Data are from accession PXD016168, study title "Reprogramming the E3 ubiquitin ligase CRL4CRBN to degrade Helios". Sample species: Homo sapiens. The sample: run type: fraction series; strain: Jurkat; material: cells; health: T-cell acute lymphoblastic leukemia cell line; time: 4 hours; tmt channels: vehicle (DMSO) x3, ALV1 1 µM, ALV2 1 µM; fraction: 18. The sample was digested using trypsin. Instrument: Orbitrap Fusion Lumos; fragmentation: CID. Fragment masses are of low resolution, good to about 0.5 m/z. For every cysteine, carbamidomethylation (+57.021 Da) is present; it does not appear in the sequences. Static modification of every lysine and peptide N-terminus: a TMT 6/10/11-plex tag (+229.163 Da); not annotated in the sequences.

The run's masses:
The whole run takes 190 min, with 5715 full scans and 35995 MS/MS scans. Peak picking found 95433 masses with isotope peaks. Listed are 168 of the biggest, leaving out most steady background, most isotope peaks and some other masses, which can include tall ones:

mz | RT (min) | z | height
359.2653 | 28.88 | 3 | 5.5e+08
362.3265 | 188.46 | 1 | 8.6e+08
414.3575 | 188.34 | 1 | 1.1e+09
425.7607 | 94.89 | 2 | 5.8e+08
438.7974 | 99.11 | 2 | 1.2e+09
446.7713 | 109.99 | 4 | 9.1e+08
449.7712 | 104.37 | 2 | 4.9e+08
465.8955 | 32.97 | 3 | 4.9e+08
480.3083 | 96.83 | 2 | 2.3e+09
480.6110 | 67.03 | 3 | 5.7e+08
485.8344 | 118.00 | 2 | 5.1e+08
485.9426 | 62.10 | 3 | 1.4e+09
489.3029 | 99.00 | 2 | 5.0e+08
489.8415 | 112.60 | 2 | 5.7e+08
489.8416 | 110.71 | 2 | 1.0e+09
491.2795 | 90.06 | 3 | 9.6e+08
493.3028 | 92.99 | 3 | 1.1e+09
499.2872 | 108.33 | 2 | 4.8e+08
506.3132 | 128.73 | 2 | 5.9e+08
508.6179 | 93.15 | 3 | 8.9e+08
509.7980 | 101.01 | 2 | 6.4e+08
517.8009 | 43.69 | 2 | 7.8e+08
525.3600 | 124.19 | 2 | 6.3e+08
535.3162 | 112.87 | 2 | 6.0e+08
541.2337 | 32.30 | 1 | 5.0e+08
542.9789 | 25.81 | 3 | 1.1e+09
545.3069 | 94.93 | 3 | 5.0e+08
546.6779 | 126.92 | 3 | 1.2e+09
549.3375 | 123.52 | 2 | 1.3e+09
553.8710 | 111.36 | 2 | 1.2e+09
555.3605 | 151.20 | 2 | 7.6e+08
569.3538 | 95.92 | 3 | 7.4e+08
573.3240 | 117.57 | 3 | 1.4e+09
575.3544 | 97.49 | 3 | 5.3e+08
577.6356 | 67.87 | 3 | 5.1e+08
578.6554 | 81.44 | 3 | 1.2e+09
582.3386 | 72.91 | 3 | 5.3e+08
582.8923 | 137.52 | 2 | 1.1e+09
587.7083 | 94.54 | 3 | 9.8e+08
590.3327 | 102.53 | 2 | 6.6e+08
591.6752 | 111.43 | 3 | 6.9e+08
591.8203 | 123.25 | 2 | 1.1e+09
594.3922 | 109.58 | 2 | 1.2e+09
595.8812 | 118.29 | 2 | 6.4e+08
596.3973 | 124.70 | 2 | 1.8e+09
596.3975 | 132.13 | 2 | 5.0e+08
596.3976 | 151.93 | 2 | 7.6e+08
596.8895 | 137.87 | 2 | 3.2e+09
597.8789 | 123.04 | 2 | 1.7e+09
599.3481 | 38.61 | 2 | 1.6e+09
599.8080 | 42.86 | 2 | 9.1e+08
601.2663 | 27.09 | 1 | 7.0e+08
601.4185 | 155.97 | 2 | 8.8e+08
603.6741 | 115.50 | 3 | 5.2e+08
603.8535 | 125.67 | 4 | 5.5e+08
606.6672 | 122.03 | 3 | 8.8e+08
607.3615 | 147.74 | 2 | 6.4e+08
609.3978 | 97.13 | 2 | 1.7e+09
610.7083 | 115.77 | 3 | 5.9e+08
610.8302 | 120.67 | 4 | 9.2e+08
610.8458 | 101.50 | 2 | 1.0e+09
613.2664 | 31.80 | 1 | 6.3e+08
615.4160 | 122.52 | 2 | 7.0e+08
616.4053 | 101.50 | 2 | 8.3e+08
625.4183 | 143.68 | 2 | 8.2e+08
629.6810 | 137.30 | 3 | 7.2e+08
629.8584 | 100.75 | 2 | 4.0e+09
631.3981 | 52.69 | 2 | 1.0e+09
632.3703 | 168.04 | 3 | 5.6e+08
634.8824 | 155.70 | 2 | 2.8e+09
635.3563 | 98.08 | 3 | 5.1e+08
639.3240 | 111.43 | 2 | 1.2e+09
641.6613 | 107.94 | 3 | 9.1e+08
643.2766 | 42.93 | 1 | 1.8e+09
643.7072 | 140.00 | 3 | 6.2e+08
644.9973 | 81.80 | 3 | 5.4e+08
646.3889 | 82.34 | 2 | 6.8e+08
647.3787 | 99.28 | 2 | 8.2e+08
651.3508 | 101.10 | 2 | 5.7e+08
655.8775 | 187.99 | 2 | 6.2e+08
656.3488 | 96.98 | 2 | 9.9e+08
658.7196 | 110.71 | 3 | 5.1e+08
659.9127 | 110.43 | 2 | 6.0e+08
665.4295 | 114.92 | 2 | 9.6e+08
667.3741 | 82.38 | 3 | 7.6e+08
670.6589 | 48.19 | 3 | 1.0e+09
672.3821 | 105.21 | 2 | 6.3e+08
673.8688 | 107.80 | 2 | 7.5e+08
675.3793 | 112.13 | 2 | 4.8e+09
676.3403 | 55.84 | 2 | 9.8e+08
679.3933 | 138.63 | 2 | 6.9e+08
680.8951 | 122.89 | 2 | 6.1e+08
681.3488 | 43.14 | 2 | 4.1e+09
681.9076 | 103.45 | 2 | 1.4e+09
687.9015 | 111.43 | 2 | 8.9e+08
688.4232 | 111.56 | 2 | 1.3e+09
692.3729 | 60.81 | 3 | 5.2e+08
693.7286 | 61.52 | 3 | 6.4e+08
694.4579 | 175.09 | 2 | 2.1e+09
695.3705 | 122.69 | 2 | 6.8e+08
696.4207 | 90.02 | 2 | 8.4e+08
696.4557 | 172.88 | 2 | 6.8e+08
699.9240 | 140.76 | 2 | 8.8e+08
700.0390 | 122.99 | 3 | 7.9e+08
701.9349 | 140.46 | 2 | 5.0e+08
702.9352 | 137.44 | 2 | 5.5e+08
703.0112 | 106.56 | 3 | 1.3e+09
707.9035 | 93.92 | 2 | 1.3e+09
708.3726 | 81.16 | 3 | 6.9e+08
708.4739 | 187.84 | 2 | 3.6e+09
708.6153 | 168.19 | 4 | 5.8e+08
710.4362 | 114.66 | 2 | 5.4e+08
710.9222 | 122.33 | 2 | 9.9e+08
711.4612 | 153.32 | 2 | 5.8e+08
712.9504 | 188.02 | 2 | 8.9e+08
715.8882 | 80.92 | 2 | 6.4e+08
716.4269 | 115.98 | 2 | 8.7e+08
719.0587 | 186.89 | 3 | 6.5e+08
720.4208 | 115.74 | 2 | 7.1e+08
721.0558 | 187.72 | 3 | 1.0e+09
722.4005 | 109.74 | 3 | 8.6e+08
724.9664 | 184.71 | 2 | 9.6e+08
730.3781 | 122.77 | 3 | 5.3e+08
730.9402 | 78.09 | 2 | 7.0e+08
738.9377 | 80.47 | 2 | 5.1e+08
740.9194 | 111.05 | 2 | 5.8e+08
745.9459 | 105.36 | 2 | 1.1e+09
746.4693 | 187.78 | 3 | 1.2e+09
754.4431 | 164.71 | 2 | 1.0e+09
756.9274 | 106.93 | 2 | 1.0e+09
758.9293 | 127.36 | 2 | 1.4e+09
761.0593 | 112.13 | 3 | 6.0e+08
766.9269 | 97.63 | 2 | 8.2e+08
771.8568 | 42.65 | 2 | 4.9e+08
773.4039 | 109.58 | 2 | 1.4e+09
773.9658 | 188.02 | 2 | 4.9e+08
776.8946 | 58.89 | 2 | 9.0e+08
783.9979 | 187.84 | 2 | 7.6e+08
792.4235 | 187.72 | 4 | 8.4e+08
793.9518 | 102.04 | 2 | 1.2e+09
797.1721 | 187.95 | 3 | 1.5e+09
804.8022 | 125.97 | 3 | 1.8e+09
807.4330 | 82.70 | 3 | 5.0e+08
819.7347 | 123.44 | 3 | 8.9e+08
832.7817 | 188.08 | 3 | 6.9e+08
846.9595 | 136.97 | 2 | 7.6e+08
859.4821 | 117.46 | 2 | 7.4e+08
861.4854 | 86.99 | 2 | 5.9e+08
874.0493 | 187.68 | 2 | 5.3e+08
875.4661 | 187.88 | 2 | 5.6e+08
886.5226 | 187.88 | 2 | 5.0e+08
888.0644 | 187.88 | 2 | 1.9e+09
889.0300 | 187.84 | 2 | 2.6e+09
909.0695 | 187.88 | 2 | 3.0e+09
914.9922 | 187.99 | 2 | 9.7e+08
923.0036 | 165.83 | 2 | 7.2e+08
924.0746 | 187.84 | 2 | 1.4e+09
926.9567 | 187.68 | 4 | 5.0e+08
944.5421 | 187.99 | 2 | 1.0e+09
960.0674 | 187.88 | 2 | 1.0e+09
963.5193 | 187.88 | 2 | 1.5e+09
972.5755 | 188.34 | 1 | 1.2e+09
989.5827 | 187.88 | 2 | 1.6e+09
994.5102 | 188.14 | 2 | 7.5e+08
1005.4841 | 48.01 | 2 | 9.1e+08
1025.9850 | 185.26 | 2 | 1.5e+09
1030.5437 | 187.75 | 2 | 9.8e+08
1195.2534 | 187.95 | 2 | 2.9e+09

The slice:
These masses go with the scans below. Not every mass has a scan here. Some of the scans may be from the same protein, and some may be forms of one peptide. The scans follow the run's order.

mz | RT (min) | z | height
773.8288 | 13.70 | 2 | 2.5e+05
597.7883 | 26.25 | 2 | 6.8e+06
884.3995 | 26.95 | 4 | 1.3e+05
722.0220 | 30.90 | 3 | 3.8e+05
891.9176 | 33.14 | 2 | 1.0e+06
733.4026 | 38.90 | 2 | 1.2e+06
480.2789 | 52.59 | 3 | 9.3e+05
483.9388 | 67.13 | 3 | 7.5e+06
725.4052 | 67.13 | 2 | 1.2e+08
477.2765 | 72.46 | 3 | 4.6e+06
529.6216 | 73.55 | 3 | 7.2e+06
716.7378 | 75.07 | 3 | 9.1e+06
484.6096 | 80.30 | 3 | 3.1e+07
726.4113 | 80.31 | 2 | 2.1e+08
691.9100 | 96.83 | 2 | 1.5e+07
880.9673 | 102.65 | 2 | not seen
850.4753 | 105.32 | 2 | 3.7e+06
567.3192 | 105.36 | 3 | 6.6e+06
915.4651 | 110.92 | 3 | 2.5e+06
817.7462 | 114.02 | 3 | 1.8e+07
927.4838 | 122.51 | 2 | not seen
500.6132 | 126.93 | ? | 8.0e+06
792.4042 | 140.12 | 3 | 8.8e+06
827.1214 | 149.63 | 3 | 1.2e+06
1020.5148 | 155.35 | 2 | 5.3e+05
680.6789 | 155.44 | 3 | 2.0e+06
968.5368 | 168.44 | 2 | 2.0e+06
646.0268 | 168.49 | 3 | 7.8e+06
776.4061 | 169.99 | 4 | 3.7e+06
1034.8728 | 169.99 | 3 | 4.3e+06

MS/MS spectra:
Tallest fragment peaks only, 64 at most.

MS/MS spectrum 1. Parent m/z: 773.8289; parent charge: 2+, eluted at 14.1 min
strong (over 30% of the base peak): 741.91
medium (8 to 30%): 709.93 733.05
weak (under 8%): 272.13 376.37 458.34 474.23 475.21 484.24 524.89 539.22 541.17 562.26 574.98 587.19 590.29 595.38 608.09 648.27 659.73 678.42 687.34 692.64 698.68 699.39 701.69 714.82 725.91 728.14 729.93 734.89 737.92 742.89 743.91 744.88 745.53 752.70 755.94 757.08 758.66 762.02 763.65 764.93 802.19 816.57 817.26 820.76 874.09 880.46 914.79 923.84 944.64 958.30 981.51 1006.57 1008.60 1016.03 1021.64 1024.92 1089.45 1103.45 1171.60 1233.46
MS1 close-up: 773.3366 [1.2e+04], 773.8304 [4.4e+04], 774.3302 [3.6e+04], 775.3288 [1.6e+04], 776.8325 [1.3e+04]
Explained peaks: no ion series assigned
Hits: no peptide assigned

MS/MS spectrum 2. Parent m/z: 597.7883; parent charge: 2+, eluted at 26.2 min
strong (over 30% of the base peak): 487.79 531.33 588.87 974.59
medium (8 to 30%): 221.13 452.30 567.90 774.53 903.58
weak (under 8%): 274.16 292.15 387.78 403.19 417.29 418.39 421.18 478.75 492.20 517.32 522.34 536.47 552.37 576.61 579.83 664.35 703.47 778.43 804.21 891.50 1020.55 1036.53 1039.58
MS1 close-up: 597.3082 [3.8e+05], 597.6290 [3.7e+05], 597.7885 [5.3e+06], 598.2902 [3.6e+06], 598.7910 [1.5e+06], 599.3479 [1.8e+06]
Explained peaks:
ion	m/z
b3+	531.33
prec-H2O++	588.87
b8+	974.59
b7+	903.58
y2+	221.13
b6+	774.53
y3+	292.15
y7+	664.35
y4+	421.18
b5+	703.47
Hits:
1. STLGDAEASD	firm
From: BRISC complex subunit Abraxas 2 (ABRAXAS2, Q15018)

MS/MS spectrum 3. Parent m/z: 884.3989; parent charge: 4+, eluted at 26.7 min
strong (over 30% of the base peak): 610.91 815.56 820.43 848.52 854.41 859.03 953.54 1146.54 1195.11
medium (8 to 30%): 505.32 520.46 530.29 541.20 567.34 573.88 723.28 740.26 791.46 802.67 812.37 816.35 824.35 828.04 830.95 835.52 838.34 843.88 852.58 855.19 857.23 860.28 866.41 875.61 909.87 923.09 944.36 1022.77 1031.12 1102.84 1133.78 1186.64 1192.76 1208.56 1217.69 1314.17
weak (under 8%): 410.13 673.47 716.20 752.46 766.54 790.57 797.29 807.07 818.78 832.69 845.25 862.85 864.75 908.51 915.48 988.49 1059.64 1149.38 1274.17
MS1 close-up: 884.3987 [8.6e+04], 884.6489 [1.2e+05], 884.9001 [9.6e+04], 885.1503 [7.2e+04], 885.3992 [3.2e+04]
Explained peaks:
ion	m/z
y13++	815.56
y20++	1195.11
b9+ or y19++	1146.54
b16++	953.54
y9++	610.91
y14++	859.03
y8++	567.34
y17++	1031.12
y3+	520.46
y15++	923.09
b15++	909.87
y8+	1133.78
b23++	1314.17
b21-H2O++	1192.76
b2+	505.32
b8+	1059.64
b7+	988.49
b4+	716.20
y22++	1274.17
y6+	908.51
Hits:
1. DCPNSGQASPCASEQSPSPQSPQNNCSGK	firm
From: MLX-interacting protein (MLXIP, Q9HAP2)

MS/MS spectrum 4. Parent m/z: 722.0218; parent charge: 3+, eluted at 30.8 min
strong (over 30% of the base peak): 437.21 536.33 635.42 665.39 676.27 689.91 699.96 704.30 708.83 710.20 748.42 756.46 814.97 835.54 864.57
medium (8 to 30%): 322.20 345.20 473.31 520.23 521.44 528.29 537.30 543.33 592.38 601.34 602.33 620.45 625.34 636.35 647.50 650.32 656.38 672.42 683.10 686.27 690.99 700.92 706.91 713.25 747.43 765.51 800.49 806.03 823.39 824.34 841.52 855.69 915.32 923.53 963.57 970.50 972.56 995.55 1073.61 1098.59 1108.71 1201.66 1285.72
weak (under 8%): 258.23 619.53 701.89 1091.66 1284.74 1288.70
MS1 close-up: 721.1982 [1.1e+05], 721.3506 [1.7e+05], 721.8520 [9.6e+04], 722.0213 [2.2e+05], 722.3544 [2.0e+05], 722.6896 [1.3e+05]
Explained peaks:
ion	m/z
b14++	814.97
b13-H2O++	756.46
y5+	635.42
y4+	536.33
b12-H2O++	699.96
b15++	864.57
y3+	437.21
b12++	708.83
y7+	835.54
b11++	665.39
y6+	748.42
b13++	765.51
y8+	963.57
b10-H2O++	592.38
b11-H2O++	656.38
b9-H2O++	528.29
b5+	672.42
b9+	1073.61
b14-H2O++	806.03
b10+	1201.66
y2+	322.20
b6+	800.49
y17-H2O++	923.53
y11++	625.34
b15-H2O++	855.69
b10++	601.34
y12++	683.10
b17++	995.55
y5+ iso1	636.35
b8+	972.56
b4+	543.33
y9+	1091.66
Hits:
1. AGGQEQN[Deamidated]GTQQSIVVDM[Oxidation]R	firm
From: DNA repair endonuclease XPF (ERCC4, Q92889)

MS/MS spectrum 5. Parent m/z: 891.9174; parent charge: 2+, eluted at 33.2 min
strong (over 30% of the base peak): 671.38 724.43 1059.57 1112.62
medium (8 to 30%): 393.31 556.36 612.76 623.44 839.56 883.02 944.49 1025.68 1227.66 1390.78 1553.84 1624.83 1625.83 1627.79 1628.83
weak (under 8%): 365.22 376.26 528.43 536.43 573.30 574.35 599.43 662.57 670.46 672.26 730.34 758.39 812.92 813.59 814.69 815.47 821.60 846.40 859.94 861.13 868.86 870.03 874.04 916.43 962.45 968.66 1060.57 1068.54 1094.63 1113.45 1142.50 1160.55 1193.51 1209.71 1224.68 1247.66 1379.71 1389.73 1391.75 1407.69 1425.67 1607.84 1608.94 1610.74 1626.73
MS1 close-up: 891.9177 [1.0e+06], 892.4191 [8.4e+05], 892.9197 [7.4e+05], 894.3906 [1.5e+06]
Explained peaks:
ion	m/z
y8+	1112.62
b3+	671.38
y4+	724.43
b7+	1059.57
y10+	1390.78
prec-H2O++	883.02
y9+	1227.66
y5+	839.56
b6+	944.49
y7+	1025.68
b1+	393.31
b2+	556.36
y3+	623.44
y2+	536.43
b3+ iso1	672.26
b4+	758.39
y8+ iso1	1113.45
y8-H2O+	1094.63
y1+	376.26
b9+	1247.66
a1+	365.22
b10+	1407.69
b8+	1160.55
b7+ iso1	1060.57
y6+	968.66
a6+	916.43
a2+	528.43
y9-H2O+	1209.71
b5+	815.47
y10+ iso1	1391.75
b10-H2O+	1389.73
Hits:
1. YYDSGEDTSCK	firm
From: Myotubularin-related protein 13 (SBF2, Q86WG5)

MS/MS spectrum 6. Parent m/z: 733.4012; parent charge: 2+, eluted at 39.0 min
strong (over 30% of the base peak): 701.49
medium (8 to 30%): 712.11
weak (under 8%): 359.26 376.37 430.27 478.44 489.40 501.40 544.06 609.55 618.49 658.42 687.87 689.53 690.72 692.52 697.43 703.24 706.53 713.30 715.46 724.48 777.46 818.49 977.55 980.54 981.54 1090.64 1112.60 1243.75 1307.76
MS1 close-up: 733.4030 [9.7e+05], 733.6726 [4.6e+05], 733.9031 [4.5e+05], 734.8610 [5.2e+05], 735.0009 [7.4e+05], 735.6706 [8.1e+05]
Explained peaks:
ion	m/z
prec-H2O++	724.48
y2+	489.40
y4+	689.53
y1+	376.37
b7+	977.55
b5+	777.46
y3+	618.49
b3+	501.40
Hits:
1. EAAM[Oxidation]EAEIK	good
From: Transcription elongation regulator 1 (TCERG1, O14776)

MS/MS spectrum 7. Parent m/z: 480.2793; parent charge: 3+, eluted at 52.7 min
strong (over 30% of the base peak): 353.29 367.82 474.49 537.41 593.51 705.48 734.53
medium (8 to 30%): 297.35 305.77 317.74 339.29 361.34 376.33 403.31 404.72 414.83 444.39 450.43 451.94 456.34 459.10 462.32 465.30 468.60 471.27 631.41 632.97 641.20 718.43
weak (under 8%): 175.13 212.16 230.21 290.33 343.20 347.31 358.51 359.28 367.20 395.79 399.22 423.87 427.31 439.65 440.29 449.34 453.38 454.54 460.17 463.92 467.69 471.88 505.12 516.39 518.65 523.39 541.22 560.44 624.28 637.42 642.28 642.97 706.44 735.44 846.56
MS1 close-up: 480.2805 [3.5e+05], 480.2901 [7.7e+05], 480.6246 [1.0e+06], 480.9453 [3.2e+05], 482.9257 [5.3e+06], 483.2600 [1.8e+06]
Explained peaks:
ion	m/z
prec-H2O+++	474.49
b3+	593.51
b6++	462.32
b4++	361.34
y6+	718.43
y7-H2O++	414.83
b2+	456.34
b9++	632.97
y3+	403.31
b5++	404.72
y5+	631.41
b3++	297.35
y4+	516.39
y7+	846.56
y7++	423.87
y1+	175.13
y2+	290.33
Hits:
1. LIHQSDIIDR	firm
From: Cytosolic carboxypeptidase 1 (AGTPBP1, Q9UPW5)

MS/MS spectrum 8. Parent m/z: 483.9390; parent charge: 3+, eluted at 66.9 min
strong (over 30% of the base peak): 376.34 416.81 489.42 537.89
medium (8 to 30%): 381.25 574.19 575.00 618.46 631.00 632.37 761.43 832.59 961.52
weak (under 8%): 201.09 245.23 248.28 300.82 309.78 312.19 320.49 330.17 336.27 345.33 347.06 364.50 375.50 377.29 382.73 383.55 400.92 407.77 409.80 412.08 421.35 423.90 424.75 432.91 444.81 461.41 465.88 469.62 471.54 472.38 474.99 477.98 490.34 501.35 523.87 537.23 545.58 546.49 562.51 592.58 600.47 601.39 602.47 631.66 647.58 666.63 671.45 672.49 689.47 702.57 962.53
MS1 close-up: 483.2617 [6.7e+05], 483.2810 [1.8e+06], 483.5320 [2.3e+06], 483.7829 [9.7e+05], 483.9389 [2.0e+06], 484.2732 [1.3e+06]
Compared with scan 6, this peptide measures about 15.99 Da lighter. The peaks in common include scan 6's b3+, y1+, y2+, y3+ and y4+. Shifted by that mass: that scan's b5+ to 761.43, b7+ to 961.52.
Explained peaks:
ion	m/z
b8++	537.89
y1+	376.34
b6++	416.81
y2+	489.42
b5+	761.43
b7+	961.52
b5++	381.25
y3+	618.46
b4+	632.37
b6+	832.59
y3-H2O+	600.47
y4++	345.33
y4-H2O+	671.45
y1+ iso1	377.29
y2+ iso1	490.34
b3+	501.35
y3++	309.78
y8++	546.49
y4+	689.47
b7+ iso1	962.53
Hits:
1. EAAMEAEIK	firm
From: Transcription elongation regulator 1 (TCERG1, O14776)

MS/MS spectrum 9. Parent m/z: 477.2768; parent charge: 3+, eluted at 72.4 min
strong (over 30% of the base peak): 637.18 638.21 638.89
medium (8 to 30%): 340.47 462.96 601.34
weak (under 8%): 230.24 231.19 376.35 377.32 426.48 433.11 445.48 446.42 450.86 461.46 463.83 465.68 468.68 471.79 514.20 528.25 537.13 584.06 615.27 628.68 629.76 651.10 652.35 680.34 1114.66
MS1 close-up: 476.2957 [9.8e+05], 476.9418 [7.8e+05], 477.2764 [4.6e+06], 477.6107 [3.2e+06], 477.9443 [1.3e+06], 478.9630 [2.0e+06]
Explained peaks: no ion series assigned
Hits: not identified

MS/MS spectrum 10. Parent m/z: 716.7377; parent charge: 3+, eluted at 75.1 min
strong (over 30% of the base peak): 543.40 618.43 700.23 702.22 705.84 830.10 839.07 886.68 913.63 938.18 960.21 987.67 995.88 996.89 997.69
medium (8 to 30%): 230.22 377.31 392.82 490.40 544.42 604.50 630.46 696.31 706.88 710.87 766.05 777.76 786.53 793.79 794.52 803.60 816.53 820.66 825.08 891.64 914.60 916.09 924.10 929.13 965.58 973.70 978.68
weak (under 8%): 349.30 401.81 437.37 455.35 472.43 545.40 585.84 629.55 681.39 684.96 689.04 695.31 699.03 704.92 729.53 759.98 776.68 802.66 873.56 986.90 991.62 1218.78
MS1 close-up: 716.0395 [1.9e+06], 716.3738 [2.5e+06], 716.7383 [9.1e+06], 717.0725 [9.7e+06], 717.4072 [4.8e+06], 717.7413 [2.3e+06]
Explained peaks:
ion	m/z
y9+	913.63
b3+ or b9++	618.43
b14++	839.07
y17++	886.68
b16++	938.18
y16++	830.10
b17++	987.67
y5+	543.40
b13++ or b5-NH3+	803.60
b7+ or b17-H2O++	978.68
b16-H2O++	929.13
b1+	377.31
b2+	490.40
b6+	891.64
b13-H2O++	794.52
y6+	630.46
y15++	766.05
y9+ iso1	914.60
b5+	820.66
y8+	816.53
b6-H2O+	873.56
b5-H2O+	802.66
y12++	629.55
y7+	729.53
a1+	349.30
b12++	759.98
y4-NH3+	455.35
b9-NH3+	1218.78
Hits:
1. FIQTTASTRPSVSAPTVR	firm
From: Protein strawberry notch homolog 1 (SBNO1, A3KN83)

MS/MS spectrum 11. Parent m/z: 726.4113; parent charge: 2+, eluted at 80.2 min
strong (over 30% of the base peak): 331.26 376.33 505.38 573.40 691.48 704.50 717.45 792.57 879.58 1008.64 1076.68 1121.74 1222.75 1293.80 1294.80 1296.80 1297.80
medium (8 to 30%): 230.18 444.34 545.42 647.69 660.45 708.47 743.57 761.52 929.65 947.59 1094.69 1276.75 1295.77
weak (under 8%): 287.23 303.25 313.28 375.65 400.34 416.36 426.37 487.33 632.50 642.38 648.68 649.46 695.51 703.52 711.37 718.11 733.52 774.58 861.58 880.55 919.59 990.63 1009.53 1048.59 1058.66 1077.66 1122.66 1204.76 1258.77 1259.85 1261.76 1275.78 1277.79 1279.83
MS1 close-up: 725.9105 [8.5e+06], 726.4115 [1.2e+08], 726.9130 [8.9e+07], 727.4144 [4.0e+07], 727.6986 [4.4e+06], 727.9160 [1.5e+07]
Explained peaks:
ion	m/z
y5+	879.58
prec-H2O++	717.45
b3+	573.40
b7+	1076.68
y1+	376.33
y6+	1008.64
y7+	1121.74
y3+	691.48
y4+	792.57
y2+	505.38
b1+	331.26
b5+	761.52
b4+	660.45
b2+	444.34
b6+	947.59
b5-H2O+	743.57
a3+	545.42
b6-H2O+	929.65
a1+	303.25
a6+	919.59
y6-H2O+	990.63
a7+	1048.59
y6+ iso1	1009.53
y5-H2O+	861.58
a2+	416.36
b2-H2O+	426.37
a5+	733.52
y2-H2O+	487.33
b4-H2O+	642.38
b7+ iso1	1077.66
y5+ iso1	880.55
y7+ iso1	1122.66
b7-H2O+	1058.66
a4+	632.50
y4-H2O+	774.58
Hits:
1. TLESTWEK	firm
From: Transcription elongation regulator 1 (TCERG1, O14776)

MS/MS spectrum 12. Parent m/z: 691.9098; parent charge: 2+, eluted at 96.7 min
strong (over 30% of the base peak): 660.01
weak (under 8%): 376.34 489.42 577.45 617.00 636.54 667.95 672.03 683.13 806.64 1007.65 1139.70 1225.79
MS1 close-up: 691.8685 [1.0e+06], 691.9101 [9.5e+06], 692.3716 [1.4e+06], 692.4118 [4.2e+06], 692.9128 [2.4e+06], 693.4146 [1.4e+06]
Explained peaks:
ion	m/z
y1+	376.34
prec-H2O++	683.13
y5+	806.64
y3+	636.54
b7+	1007.65
b3+	577.45
y2+	489.42
Hits:
1. M[Oxidation]EALGFLK	fair
2. AMVSEFLK	speculative
Another sequence also explains some of the peaks.

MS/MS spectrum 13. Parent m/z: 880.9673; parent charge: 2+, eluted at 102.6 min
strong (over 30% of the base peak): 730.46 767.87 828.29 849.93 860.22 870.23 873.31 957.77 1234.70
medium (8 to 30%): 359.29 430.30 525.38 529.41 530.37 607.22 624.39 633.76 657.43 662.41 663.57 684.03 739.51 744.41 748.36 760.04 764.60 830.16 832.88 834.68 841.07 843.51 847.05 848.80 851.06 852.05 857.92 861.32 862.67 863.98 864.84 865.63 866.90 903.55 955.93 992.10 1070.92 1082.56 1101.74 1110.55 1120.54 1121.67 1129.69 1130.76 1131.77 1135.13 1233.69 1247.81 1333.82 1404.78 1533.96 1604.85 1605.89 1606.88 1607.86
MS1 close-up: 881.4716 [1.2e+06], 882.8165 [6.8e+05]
Explained peaks: no ion series assigned
Hits: unassigned

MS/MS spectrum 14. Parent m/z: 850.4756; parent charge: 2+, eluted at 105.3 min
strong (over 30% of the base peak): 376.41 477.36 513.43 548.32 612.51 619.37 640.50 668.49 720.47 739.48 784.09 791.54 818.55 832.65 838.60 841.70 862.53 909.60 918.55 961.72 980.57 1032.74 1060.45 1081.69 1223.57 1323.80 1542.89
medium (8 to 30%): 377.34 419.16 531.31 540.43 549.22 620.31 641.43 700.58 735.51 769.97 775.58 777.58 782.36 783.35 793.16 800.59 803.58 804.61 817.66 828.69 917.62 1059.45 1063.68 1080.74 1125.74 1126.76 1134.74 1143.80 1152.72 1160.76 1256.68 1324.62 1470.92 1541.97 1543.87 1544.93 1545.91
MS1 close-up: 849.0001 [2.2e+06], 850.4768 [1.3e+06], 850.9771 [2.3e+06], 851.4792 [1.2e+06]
Explained peaks:
ion	m/z
b11++	784.09
prec-H2O++	841.70
b4+	739.48
y7+	862.53
y4+	619.37
b5+	838.60
y3+	548.32
b6+	909.60
a3+	640.50
b8+	1081.69
y5+	720.47
y9+	1032.74
b3+	668.49
y6+	791.54
y8+	961.72
y11+	1323.80
b7+	980.57
y4+ iso1	620.31
b1+	377.34
b9+	1152.72
b2+	540.43
y11+ iso1	1324.62
y10+	1160.76
b9-H2O+	1134.74
y3-NH3+	531.31
y3+ iso1	549.22
b8-H2O+	1063.68
y10-NH3+	1143.80
Hits:
1. FYQAVAATAGKD	firm
From: Uncharacterized protein C14orf119 (C14orf119, Q9NWQ9)

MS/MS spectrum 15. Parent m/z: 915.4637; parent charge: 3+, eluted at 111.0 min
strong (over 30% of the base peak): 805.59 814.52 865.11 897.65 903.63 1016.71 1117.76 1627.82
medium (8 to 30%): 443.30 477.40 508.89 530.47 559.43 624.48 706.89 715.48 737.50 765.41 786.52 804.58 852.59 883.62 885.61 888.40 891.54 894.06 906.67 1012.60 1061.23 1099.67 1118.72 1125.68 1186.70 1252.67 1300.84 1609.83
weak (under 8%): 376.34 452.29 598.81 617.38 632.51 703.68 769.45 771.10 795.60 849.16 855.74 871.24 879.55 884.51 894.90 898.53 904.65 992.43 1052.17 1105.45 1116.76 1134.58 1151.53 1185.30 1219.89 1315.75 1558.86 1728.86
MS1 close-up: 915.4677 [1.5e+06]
Explained peaks:
ion	m/z
b9+	1117.76
y12++	814.52
b8+	1016.71
b7+	903.63
y13++	865.11
y12-H2O++	805.59
y12+	1627.82
b9++	559.43
y8+	1186.70
y2+	477.40
y7+	1099.67
b8++	508.89
y3+	624.48
y5+	852.59
b6+	804.58
a11+	1300.84
y6+	1012.60
b6-H2O+	786.52
b9+ iso1	1118.72
y12-H2O+	1609.83
b7-H2O+	885.61
b12++	715.48
y4+	737.50
b19-H2O++	1125.68
b18++	1061.23
y1+	376.34
b19++	1134.58
b7+ iso1	904.65
y9+	1315.75
b5+	703.68
y13+	1728.86
b4+	632.51
b13-H2O++	771.10
b18-H2O++	1052.17
b13+	1558.86
b20++	1185.30
Hits:
1. LSSDATVLTPNTESSCDLM[Oxidation]TK	firm
From: AP-1 complex-associated regulatory protein (AP1AR, Q63HQ0)

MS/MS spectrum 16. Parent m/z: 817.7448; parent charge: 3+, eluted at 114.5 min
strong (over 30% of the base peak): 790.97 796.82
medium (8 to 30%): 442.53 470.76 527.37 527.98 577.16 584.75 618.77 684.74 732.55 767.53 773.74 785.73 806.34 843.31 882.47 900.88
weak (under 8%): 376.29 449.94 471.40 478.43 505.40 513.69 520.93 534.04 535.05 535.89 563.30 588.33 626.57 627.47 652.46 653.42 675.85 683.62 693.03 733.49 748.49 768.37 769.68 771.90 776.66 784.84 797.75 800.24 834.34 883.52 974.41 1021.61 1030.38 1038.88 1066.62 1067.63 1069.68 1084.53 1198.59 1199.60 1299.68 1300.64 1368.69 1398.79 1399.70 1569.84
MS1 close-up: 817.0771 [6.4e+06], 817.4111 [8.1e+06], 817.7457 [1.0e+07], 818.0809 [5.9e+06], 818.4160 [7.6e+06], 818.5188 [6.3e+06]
Explained peaks: no ion series assigned
Hits: unidentified

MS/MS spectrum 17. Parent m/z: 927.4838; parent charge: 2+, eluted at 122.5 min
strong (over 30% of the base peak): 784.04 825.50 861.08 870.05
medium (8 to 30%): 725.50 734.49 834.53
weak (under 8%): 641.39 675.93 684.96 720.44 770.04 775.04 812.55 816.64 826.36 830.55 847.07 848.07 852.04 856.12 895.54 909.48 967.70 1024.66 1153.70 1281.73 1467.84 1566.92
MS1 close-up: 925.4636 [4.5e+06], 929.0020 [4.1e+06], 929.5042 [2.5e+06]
Explained peaks:
ion	m/z
b14-H2O++	861.08
b13-H2O++	825.50
b12++	784.04
b14++	870.05
b13++	834.53
b11-H2O++	725.50
b11++	734.49
b10++	684.96
b9++	641.39
b10-H2O++	675.93
b11+	1467.84
b12+	1566.92
b9+	1281.73
b8+	1153.70
Hits:
1. LWSVDHGEQSVVTAP	firm
From: TGF-beta-activated kinase 1 and MAP3K7-binding protein 1 (TAB1, Q15750)

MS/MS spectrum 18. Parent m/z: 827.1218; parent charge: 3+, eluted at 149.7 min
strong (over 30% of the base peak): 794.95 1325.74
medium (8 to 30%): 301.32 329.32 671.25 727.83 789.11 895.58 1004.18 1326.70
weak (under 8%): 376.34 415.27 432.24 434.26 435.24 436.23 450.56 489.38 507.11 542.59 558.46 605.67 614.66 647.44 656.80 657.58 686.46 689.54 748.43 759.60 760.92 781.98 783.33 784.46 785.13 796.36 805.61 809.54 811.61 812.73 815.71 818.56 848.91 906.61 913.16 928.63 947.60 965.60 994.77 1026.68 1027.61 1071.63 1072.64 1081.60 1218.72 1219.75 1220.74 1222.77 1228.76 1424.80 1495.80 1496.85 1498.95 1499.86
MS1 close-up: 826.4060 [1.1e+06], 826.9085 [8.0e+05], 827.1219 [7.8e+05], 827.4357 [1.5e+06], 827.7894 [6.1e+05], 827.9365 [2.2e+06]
Explained peaks:
ion	m/z
prec-H3PO4+++	794.95
b12++	727.83
b11++	671.25
y5-NH3+	895.58
y1+	376.34
y6+	1026.68
b10++	614.66
y4-H3PO4+	686.46
b7-H2O+	994.77
y2+	489.38
y3-H3PO4+	558.46
y6+ iso1	1027.61
y6-H3PO4+	928.63
Hits:
1. LQYHAGLASGLLNQQS[Phospho]LK	firm
From: Mediator of RNA polymerase II transcription subunit 27 (MED27, Q6P2C8)

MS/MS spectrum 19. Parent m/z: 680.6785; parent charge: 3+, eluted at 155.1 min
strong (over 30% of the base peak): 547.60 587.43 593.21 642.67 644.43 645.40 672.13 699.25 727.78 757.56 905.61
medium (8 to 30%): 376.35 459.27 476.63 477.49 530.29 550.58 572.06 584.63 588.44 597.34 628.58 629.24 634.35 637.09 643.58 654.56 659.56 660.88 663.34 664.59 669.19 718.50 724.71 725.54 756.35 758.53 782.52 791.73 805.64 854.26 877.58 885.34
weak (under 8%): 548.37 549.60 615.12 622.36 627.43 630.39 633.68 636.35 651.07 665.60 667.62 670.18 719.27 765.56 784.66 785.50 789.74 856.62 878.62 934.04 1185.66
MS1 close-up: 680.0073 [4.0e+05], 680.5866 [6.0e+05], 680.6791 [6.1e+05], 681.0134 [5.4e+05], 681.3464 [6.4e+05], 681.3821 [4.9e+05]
Explained peaks:
ion	m/z
b9++	642.67
y7+	644.43
b8++ or b3+	593.21
y7+ iso1	645.40
b11++	727.78
b10++	699.25
y8+	757.56
y6+	587.43
b13++	791.73
b12++	756.35
y14++	724.71
b13-H2O++	782.52
y8+ iso1	758.53
y6+ iso1	588.44
b6+	877.58
b11-H2O++	718.50
y4+	459.27
y5+	530.29
b6+ iso1	878.62
y9+	856.62
a4+	622.36
y7-NH3+	627.43
Hits:
1. FDTGNLCM[Oxidation]VIGGANLGR	firm
From: Small ribosomal subunit protein eS4, Y isoform 1 (RPS4Y1, P22090)

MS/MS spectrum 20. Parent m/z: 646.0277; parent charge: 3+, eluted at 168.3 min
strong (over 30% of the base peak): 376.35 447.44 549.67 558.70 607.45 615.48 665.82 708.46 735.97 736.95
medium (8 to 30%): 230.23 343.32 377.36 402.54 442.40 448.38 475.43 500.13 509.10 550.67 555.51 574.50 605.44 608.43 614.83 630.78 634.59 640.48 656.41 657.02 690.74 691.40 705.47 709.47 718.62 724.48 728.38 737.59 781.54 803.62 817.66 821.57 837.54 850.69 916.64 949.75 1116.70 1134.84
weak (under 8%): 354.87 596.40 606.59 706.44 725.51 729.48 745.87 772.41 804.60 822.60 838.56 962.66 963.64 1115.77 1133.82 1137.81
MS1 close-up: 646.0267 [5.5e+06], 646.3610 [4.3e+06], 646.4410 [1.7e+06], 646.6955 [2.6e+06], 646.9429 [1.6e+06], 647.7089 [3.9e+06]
Explained peaks:
ion	m/z
b8-H2O++	549.67
b10++	665.82
y1+	376.35
y2+	447.44
y3+	607.45
b8++	558.70
y4+	708.46
y4-NH3+	691.40
b9++	614.83
y3+ iso1	608.43
y4+ iso1	709.47
y2+ iso1	448.38
b4+	705.47
y5+	821.57
y5-H2O+	803.62
y1+ iso1	377.36
y8+	1134.84
prec-H2O+++	640.48
b10-H2O++	656.41
b7++	509.10
y4++	354.87
b4+ iso1	706.44
y5+ iso1	822.60
b8+	1115.77
Hits:
1. DCSLPLTVLTCAK	firm
From: Cytosolic carboxypeptidase 1 (AGTPBP1, Q9UPW5)

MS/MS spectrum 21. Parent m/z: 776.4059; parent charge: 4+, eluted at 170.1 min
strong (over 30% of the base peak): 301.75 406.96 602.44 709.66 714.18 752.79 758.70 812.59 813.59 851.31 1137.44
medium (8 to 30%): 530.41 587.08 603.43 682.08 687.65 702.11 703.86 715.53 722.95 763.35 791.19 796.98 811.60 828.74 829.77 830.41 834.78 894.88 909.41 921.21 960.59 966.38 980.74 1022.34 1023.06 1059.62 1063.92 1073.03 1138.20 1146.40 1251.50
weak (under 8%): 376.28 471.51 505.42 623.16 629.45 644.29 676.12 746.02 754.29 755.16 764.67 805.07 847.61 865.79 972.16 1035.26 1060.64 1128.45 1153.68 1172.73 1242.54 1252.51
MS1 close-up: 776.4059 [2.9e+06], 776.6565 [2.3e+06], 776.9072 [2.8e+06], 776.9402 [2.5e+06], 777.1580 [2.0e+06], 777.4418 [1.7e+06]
Explained peaks:
ion	m/z
y5+	812.59
y3+	602.44
b14++	758.70
b16++	851.31
y5++	406.96
b13-H2O++	714.18
y5+ iso1	813.59
y3++	301.75
b12++	687.65
b10++	587.08
y3+ iso1	603.43
b22++	1146.40
b20-H2O++ or y18++	1022.34
y4+	715.53
b19++	980.74
y17++	966.38
b18-H2O++	921.21
b9+	1059.62
y11++	702.11
b8+	960.59
b24++	1251.50
y14++	830.41
b13++	722.95
b17++	894.88
y16++	909.41
b9+ iso1	1060.64
y1+	376.28
y6++	471.51
y15++	865.79
b10+	1172.73
y2+	505.42
y9++	623.16
Hits:
1. PAGGDFGEVLNSAANASATTTEPLPEK	firm
From: Tumor protein D52 (TPD52, P55327)

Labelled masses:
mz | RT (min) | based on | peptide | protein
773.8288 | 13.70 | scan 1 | unknown | -
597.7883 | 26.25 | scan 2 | STLGDAEASD | ABRAXAS2
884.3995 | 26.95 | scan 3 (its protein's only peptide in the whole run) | DCPNSGQASPCASEQSPSPQSPQNNCSGK | MLXIP (rests on one peptide)
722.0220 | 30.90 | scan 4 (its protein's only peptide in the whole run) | AGGQEQN[Deamidated]GTQQSIVVDM[Oxidation]R | ERCC4 (rests on one peptide)
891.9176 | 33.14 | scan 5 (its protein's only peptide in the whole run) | YYDSGEDTSCK | SBF2 (rests on one peptide)
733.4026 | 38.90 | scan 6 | EAAM[Oxidation]EAEIK | TCERG1
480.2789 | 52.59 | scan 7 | LIHQSDIIDR | AGTPBP1
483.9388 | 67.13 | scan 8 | EAAMEAEIK | TCERG1
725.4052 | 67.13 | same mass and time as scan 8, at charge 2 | EAAMEAEIK | TCERG1
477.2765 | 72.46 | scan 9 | unknown | -
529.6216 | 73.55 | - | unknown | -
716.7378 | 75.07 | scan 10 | FIQTTASTRPSVSAPTVR | SBNO1
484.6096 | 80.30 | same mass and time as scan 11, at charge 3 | TLESTWEK | TCERG1
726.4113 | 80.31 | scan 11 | TLESTWEK | TCERG1
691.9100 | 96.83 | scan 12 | M[Oxidation]EALGFLK (uncertain) | -
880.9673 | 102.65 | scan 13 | unknown | -
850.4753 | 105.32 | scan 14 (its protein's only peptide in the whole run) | FYQAVAATAGKD | C14orf119 (rests on one peptide)
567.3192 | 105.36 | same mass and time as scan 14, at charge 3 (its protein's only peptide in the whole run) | FYQAVAATAGKD | C14orf119 (rests on one peptide)
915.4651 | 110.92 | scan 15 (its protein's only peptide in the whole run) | LSSDATVLTPNTESSCDLM[Oxidation]TK | AP1AR (rests on one peptide)
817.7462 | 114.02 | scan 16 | unknown | -
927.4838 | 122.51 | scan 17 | LWSVDHGEQSVVTAP | TAB1
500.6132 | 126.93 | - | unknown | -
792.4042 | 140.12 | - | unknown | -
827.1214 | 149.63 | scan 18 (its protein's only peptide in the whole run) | LQYHAGLASGLLNQQS[Phospho]LK | MED27 (rests on one peptide)
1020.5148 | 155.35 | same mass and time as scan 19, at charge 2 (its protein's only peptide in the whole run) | FDTGNLCM[Oxidation]VIGGANLGR | RPS4Y1 (rests on one peptide)
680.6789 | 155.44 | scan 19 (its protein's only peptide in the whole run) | FDTGNLCM[Oxidation]VIGGANLGR | RPS4Y1 (rests on one peptide)
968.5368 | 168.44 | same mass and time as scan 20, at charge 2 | DCSLPLTVLTCAK | AGTPBP1
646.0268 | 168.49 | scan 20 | DCSLPLTVLTCAK | AGTPBP1
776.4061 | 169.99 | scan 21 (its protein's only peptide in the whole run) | PAGGDFGEVLNSAANASATTTEPLPEK | TPD52 (rests on one peptide)
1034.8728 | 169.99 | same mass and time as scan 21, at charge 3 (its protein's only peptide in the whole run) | PAGGDFGEVLNSAANASATTTEPLPEK | TPD52 (rests on one peptide)

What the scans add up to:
- Scans 6, 8 and 11: 2 peptides of Transcription elongation regulator 1 (TCERG1, O14776). These scans cover residues 452-459 and 641-649 of its 1098 residues.
- Scans 7 and 20: 2 peptides of Cytosolic carboxypeptidase 1 (AGTPBP1, Q9UPW5). These scans cover residues 557-569 and 682-691 of its 1226 residues.